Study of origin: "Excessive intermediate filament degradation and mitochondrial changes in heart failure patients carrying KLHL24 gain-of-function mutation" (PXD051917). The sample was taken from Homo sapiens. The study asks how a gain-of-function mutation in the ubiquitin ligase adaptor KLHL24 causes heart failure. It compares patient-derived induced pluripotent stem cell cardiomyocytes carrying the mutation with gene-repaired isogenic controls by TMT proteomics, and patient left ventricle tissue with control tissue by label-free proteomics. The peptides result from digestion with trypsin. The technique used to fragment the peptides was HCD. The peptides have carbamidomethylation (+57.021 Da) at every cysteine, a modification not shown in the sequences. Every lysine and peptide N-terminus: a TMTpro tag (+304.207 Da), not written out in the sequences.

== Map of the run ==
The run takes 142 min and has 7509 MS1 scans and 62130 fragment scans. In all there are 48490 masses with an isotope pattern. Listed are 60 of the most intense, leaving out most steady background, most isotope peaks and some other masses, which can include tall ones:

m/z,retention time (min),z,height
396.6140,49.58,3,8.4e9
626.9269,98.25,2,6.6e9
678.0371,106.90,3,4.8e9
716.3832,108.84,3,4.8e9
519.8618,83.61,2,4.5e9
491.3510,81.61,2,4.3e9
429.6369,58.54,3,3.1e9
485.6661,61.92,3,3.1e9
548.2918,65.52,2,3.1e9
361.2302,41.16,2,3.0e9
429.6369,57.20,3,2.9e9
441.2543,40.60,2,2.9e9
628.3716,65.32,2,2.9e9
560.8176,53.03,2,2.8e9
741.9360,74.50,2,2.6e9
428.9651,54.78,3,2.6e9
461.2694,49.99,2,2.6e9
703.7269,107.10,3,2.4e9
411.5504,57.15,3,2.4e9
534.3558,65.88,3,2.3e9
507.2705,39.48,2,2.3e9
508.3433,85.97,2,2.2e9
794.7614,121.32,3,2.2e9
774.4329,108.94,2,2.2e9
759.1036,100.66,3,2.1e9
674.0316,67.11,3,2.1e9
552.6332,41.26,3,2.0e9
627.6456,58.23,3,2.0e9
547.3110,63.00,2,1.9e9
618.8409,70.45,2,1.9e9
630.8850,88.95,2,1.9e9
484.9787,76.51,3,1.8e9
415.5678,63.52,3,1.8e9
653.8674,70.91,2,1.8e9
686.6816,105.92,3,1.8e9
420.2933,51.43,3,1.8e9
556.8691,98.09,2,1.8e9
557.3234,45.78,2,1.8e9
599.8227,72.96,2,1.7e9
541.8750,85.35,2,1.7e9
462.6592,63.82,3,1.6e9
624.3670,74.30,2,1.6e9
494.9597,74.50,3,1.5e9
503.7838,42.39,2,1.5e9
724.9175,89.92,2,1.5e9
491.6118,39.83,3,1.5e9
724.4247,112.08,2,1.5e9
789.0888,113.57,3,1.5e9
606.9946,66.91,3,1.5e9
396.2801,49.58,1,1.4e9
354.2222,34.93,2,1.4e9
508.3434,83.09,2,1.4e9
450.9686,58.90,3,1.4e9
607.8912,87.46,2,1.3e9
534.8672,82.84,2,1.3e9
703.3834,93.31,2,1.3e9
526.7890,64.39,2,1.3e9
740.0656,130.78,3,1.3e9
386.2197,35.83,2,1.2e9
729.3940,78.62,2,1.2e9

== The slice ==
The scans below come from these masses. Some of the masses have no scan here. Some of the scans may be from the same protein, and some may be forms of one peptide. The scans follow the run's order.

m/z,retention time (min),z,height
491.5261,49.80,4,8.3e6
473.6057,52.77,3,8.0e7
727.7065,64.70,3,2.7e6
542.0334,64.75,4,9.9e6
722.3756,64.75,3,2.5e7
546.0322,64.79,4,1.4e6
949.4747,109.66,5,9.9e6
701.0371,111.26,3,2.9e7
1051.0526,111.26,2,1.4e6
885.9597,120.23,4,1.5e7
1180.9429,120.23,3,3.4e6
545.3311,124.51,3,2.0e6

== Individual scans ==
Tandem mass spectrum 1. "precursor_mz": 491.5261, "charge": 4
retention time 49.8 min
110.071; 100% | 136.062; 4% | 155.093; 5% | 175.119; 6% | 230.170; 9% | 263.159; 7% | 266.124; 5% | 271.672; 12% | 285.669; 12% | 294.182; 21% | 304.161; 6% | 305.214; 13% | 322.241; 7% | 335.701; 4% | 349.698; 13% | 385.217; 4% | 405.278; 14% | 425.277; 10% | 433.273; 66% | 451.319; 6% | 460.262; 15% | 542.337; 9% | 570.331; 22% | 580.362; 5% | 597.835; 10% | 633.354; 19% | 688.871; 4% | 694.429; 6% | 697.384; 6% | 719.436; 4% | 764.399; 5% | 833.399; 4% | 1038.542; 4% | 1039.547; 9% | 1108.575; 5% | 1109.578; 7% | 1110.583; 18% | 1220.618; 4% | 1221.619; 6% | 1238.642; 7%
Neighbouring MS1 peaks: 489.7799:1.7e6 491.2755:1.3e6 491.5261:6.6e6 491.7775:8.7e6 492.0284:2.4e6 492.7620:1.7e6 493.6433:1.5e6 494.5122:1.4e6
Interpretation: QHQASEEIREK 0.99
Source protein: Spectrin beta chain, erythrocytic (SPTB, P11277)
Peaks accounted for:
451.319: y1
580.362: y2
425.277: y4(2+)
597.835: y7(2+)
633.354: y8(2+)
697.384: y9(2+)
433.273: b1
570.331: b2
285.669: b2(2+)
349.698: b3(2+)
385.217: b4(2+)
719.436: y3-17
688.871: y9-17(2+)
405.278: a1
542.337: a2
266.124: internal HQ
110.071: imm(H)
305.214: intact tag

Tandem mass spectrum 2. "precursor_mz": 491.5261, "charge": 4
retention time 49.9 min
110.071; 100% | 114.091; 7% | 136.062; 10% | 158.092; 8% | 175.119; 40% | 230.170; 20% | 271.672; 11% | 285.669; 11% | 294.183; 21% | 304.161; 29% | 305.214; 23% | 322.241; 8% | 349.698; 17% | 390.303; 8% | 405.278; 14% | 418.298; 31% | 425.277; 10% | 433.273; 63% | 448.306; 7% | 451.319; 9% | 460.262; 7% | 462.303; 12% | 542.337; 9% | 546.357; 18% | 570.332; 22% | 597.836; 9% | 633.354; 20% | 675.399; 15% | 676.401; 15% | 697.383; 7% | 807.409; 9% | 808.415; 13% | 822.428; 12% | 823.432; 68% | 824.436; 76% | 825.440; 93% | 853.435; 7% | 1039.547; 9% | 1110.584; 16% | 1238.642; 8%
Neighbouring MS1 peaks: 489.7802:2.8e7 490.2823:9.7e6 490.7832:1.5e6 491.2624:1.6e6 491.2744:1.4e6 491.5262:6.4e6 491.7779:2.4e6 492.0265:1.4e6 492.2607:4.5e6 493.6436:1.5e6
The same precursor as scan 1 and at about the same time. The peaks in common include scan 1's b2, b2(2+), b3(2+), y1, y4(2+), y7(2+), y8(2+) and y9(2+).
Interpretation: QHQASEEIREK 0.99
Source protein: Spectrin beta chain, erythrocytic (SPTB, P11277)
Peaks accounted for:
451.319: y1
425.277: y4(2+)
597.836: y7(2+)
633.354: y8(2+)
697.383: y9(2+)
433.273: b1
570.332: b2
285.669: b2(2+)
349.698: b3(2+)
405.278: a1
542.337: a2
110.071: imm(H)
305.214: intact tag

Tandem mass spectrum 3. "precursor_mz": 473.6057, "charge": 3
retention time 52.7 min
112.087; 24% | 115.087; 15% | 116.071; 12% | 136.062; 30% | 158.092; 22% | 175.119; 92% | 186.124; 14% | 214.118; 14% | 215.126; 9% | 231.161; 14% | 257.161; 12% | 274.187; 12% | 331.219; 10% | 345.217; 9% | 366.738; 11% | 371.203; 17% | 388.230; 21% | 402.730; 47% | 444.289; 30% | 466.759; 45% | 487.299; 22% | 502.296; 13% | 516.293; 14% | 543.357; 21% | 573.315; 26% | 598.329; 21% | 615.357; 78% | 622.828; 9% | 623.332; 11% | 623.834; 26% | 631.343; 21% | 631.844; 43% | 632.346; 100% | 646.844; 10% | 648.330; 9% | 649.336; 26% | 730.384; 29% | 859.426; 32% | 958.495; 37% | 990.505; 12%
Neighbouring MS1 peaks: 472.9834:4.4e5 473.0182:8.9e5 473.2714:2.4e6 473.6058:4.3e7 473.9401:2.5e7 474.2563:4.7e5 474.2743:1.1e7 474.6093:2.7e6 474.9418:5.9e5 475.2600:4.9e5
Interpretation: RVEDQVNVR 0.99
Source protein: Spectrin beta chain, erythrocytic (SPTB, P11277)
Peaks accounted for:
175.119: y1
274.187: y2
388.230: y3
487.299: y4
615.357: y5
730.384: y6
859.426: y7
958.495: y8
231.161: b1(2+)
345.217: b3(2+)
402.730: b4(2+)
466.759: b5(2+)
516.293: b6(2+)
573.315: b7(2+)
158.092: y1-17
257.161: y2-17
371.203: y3-17
598.329: y5-17
543.357: b2-17
186.124: internal VN-28
214.118: internal VN
112.087: imm(R-17)

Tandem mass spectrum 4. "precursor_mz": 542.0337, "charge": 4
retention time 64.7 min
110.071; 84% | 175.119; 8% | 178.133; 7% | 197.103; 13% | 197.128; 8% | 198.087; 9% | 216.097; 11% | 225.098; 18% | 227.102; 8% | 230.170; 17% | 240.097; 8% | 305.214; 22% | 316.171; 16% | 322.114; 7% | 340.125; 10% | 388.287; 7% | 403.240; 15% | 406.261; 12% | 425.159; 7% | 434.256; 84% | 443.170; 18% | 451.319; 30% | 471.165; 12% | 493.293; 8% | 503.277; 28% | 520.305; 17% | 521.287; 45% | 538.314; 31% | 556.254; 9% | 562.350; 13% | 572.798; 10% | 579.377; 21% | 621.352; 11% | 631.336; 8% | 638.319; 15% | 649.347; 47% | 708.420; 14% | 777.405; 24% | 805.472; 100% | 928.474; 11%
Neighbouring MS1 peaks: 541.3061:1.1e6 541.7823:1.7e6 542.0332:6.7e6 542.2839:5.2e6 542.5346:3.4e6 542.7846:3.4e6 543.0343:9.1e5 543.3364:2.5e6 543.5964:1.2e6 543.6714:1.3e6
Interpretation: ESQQLMDSHPEQK 0.99
Source protein: Spectrin beta chain, erythrocytic (SPTB, P11277)
Peaks accounted for:
451.319: y1
579.377: y2
708.420: y3
805.472: y4
403.240: y4(2+)
572.798: y7(2+)
638.319: y8(2+)
434.256: b1
521.287: b2
649.347: b3
777.405: b4
562.350: y2-17
503.277: b2-18
631.336: b3-18
406.261: a1
493.293: a2
621.352: a3
197.103: internal SH-28
198.087: internal SQ-18
216.097: internal SQ
225.098: internal SH
227.102: internal PE
322.114: internal DSH-18
340.125: internal DSH
471.165: internal MDSH
110.071: imm(H)
305.214: intact tag

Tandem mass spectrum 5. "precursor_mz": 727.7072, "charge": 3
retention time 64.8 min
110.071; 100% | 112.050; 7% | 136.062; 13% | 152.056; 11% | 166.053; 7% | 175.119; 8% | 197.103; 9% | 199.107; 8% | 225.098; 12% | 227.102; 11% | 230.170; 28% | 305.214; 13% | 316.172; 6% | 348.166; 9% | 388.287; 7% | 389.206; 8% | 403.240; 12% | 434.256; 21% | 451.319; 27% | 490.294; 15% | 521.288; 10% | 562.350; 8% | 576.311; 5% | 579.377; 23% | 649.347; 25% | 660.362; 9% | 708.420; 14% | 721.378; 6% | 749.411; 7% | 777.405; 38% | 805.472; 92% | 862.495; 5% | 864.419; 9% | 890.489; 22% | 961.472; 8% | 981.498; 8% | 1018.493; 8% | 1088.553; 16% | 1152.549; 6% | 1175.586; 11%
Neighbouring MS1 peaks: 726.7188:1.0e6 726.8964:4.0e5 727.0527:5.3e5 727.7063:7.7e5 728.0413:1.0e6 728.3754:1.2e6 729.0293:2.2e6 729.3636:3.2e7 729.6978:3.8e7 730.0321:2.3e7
Against scan 4, this peptide measures about 15.99 Da heavier. Recurring here: scan 4's b2, b3, b4, y1, y2, y3, y4 and y4(2+).
Interpretation: ESQQLM[Oxidation]DSHPEQK 0.99
Source protein: Spectrin beta chain, erythrocytic (SPTB, P11277)
Peaks accounted for:
451.319: y1
579.377: y2
708.420: y3
805.472: y4
403.240: y4(2+)
434.256: b1
521.288: b2
649.347: b3
777.405: b4
890.489: b5
1152.549: b7
562.350: y2-17
1088.553: b7-64
1175.586: b8-64
749.411: a4
862.495: a5
197.103: internal SH-28
199.107: internal PE-28
225.098: internal SH
227.102: internal PE
110.071: imm(H)
305.214: intact tag

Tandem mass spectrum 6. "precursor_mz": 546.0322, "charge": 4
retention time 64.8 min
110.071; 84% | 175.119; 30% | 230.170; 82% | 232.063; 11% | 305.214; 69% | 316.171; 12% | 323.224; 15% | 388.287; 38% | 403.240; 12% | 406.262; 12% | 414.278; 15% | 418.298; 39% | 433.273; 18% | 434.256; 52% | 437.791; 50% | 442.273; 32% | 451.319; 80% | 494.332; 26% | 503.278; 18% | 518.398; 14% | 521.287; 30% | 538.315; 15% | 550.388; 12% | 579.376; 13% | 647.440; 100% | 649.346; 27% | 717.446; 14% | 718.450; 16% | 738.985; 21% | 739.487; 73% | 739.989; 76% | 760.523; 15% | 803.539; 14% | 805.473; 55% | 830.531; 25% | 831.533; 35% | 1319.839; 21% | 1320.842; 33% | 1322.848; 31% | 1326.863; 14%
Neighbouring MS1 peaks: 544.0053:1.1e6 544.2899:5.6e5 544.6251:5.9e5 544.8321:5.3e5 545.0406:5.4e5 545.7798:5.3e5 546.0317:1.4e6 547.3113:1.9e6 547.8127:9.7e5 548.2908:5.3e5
The same neutral mass as scan 5, at another charge and at about the same time. The peaks in common include that scan's b1, b2, b3, y1, y2, y4 and y4(2+).
Interpretation: ESQQLM[Oxidation]DSHPEQK 0.99
Source protein: Spectrin beta chain, erythrocytic (SPTB, P11277)
Peaks accounted for:
451.319: y1
579.376: y2
805.473: y4
403.240: y4(2+)
434.256: b1
521.287: b2
649.346: b3
503.278: b2-18
406.262: a1
110.071: imm(H)
305.214: intact tag

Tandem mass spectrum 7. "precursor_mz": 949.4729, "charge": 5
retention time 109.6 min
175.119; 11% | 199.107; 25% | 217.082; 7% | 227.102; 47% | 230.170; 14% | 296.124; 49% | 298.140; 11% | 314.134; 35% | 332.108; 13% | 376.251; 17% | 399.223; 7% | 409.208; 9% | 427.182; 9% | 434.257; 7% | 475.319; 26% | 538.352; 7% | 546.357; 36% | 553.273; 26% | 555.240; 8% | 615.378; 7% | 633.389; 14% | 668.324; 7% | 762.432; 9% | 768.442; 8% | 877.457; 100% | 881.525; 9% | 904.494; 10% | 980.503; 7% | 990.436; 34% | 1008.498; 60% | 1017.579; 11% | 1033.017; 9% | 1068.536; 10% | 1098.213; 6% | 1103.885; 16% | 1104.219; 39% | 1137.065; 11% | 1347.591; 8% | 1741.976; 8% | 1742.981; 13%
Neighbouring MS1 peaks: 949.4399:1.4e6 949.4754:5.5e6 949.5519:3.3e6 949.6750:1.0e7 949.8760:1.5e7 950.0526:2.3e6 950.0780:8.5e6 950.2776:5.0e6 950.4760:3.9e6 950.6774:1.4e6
Interpretation: AVASEDMPESLPEAEQLLQQHAGIKDEIDGHQDSYQR 0.90
Source protein: Spectrin beta chain, erythrocytic (SPTB, P11277)
Peaks accounted for:
175.119: y1
553.273: y4
990.436: y8
1347.591: y11
1033.017: y15(2+)
1068.536: y16(2+)
1137.065: y17(2+)
1103.885: y26(3+)
376.251: b1
475.319: b2
546.357: b3
633.389: b4
762.432: b5
877.457: b6
1008.498: b7
615.378: b4-18
980.503: a7
199.107: internal PE-28
217.082: internal SE
227.102: internal PE
296.124: internal PES-18
298.140: internal PEA
314.134: internal PES
332.108: internal SED
427.182: internal PEAE
555.240: internal PEAEQ
668.324: internal PEAEQL
1104.219: y26(3+) isotope
Apparently also in the isolation window: EVEELILTESK (2+), giving y2 538.352, y4 768.442, y5 881.525, b5 904.494, b6 1017.579

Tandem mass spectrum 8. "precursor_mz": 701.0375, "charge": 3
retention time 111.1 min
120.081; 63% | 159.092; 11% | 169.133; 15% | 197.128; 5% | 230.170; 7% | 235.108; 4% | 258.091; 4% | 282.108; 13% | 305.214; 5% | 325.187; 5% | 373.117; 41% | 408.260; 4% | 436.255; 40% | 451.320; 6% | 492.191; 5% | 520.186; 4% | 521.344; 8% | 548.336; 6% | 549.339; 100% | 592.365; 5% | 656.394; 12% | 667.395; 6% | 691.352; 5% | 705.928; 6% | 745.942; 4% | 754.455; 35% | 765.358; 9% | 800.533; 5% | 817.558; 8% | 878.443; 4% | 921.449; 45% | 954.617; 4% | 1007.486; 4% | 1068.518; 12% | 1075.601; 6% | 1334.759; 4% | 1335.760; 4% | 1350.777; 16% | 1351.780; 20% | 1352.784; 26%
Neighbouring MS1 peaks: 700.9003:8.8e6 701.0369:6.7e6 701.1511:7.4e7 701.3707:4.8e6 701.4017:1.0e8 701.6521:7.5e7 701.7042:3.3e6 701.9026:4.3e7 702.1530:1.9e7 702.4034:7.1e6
Interpretation: ETDDLEQWISEK 0.90
Source protein: Spectrin beta chain, erythrocytic (SPTB, P11277)
Peaks accounted for:
451.320: y1
667.395: y3
765.358: b4
878.443: b5
1007.486: b6
159.092: imm(W)
305.214: intact tag
Apparently also in the isolation window: MIPCDFLIPVQTQHPIRK (4+), giving b2 549.339, y4 817.558, b5 921.449, y5 954.617, b6 1068.518

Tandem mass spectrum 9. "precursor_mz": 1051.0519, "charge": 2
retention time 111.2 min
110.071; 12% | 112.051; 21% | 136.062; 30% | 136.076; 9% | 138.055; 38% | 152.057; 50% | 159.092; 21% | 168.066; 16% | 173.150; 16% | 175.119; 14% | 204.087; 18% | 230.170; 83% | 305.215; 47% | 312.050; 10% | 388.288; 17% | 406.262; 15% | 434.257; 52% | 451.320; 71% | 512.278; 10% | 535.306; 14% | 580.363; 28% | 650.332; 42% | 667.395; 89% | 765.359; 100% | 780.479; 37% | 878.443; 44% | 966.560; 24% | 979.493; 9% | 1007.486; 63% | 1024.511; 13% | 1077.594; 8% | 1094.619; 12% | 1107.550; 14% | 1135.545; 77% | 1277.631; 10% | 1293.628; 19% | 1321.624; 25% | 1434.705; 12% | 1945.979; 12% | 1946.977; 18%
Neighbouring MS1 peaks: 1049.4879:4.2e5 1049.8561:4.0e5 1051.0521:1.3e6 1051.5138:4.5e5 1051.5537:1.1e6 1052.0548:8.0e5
The same neutral mass as scan 8, in a different charge state and at about the same time. Recurring here: that scan's b4, b5, b6, y1 and y3.
Interpretation: ETDDLEQWISEK 0.99
Source protein: Spectrin beta chain, erythrocytic (SPTB, P11277)
Peaks accounted for:
451.320: y1
580.363: y2
667.395: y3
780.479: y4
966.560: y5
1094.619: y6
434.257: b1
535.306: b2
650.332: b3
765.359: b4
878.443: b5
1007.486: b6
1135.545: b7
1321.624: b8
1434.705: b9
1077.594: y6-17
406.262: a1
979.493: a6
1107.550: a7
1293.628: a8
159.092: imm(W)
305.215: intact tag

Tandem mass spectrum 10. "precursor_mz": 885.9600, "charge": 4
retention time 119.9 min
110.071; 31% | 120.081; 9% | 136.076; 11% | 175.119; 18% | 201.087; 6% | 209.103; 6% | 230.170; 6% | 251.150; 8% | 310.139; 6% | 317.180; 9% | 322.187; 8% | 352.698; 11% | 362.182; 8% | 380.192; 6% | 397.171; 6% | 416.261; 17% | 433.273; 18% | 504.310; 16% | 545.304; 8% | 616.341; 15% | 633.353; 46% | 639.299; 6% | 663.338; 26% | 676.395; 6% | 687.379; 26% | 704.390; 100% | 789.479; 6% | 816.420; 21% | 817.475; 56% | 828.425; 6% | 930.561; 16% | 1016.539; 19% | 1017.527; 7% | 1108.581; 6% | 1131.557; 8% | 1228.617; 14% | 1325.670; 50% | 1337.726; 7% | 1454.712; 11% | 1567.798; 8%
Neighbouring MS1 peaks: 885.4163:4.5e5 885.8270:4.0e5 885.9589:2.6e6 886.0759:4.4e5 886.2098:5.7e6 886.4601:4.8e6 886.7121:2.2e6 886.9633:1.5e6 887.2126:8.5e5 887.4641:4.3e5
Interpretation: QAEAILSNQEYTLAHLEPPDSLEAAEAGIR 0.99
Source protein: Spectrin beta chain, erythrocytic (SPTB, P11277)
Peaks accounted for:
175.119: y1
416.261: y4
545.304: y5
616.341: y6
687.379: y7
816.420: y8
1016.539: y10
1131.557: y11
1228.617: y12
1325.670: y13
663.338: y13(2+)
1454.712: y14
1567.798: y15
433.273: b1
504.310: b2
633.353: b3
704.390: b4
817.475: b5
930.561: b6
1108.581: b17(2+)
676.395: a4
789.479: a5
201.087: internal AE
209.103: internal AH
251.150: internal HL
310.139: internal PPD
322.187: internal LAH
362.182: internal HLE-18
380.192: internal HLE
397.171: internal PPDS
639.299: internal PPDSLE
110.071: imm(H)
136.076: imm(Y)

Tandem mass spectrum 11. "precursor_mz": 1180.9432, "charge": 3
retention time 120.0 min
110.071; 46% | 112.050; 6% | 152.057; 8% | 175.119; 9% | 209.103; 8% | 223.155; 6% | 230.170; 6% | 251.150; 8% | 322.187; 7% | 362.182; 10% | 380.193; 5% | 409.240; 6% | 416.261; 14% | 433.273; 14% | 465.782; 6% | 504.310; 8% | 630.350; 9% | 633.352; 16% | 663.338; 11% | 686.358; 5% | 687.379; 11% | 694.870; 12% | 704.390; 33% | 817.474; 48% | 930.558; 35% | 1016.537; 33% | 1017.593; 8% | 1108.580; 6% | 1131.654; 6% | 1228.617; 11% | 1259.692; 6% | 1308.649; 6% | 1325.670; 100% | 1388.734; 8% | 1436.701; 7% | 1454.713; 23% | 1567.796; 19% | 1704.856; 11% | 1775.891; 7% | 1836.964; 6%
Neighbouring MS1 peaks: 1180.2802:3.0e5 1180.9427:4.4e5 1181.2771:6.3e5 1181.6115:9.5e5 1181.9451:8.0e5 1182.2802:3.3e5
The same neutral mass as scan 10, at another charge and at about the same time. The peaks in common include scan 10's y4, y7, y10, y12, y13, y13(2+), y14 and y15.
Interpretation: QAEAILSNQEYTLAHLEPPDSLEAAEAGIR 0.99
Source protein: Spectrin beta chain, erythrocytic (SPTB, P11277)
Peaks accounted for:
175.119: y1
416.261: y4
687.379: y7
1016.537: y10
1228.617: y12
1325.670: y13
663.338: y13(2+)
1454.713: y14
1567.796: y15
1704.856: y16
1775.891: y17
433.273: b1
504.310: b2
633.352: b3
704.390: b4
817.474: b5
930.558: b6
1017.593: b7
1259.692: b9
1388.734: b10
1836.964: b14
1108.580: b17(2+)
1308.649: y13-17
1436.701: y14-18
209.103: internal AH
223.155: internal HL-28
251.150: internal HL
322.187: internal LAH
362.182: internal HLE-18
380.193: internal HLE
110.071: imm(H)

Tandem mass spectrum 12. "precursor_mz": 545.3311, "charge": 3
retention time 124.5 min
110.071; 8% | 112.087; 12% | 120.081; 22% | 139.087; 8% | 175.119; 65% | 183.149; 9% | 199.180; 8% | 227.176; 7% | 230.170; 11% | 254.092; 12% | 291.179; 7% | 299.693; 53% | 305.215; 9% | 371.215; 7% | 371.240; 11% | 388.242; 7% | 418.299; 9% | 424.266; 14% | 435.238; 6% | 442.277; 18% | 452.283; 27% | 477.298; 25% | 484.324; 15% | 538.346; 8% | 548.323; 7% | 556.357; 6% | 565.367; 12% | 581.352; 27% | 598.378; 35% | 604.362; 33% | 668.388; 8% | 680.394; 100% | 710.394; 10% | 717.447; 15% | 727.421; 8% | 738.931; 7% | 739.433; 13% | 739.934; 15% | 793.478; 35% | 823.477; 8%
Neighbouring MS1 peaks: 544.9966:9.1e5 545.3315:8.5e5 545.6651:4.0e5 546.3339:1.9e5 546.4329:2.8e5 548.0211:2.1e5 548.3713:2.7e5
Interpretation: FLDLLEPLGRR isolated at M+1 0.99
Source protein: Spectrin beta chain, erythrocytic (SPTB, P11277)
Peaks accounted for:
175.119: y1
388.242: y3
598.378: y5
299.693: y5(2+)
727.421: y6
477.298: y8(2+)
452.283: b1
565.367: b2
680.394: b3
793.478: b4
371.215: y3-17
581.352: y5-17
291.179: y5-17(2+)
710.394: y6-17
823.477: y7-17
199.180: internal LL-28
227.176: internal LL
424.266: internal PLGR
112.087: imm(R-17)
120.081: imm(F)
305.215: intact tag

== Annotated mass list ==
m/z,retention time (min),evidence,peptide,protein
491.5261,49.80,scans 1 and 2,QHQASEEIREK,SPTB
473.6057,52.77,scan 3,RVEDQVNVR,SPTB
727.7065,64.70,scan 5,ESQQLM[Oxidation]DSHPEQK,SPTB
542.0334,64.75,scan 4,ESQQLMDSHPEQK,SPTB
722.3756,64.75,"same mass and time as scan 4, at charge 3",ESQQLMDSHPEQK,SPTB
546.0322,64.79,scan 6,ESQQLM[Oxidation]DSHPEQK,SPTB
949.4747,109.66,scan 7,AVASEDMPESLPEAEQLLQQHAGIKDEIDGHQDSYQR,SPTB
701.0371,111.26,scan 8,ETDDLEQWISEK,SPTB
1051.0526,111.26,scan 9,ETDDLEQWISEK,SPTB
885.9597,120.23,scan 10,QAEAILSNQEYTLAHLEPPDSLEAAEAGIR,SPTB
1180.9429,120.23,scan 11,QAEAILSNQEYTLAHLEPPDSLEAAEAGIR,SPTB
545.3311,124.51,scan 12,FLDLLEPLGRR isolated at M+1,SPTB

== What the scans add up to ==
- Scans 1, 2, 3, 4, 5, 6, 7, 8, 9, 10, 11 and 12: 7 peptides of Spectrin beta chain, erythrocytic (SPTB, P11277). These scans cover residues 1017-1029, 1083-1119, 1179-1208, 1423-1431, 1460-1470, 1698-1709 and 1973-1983 of its 2137 residues.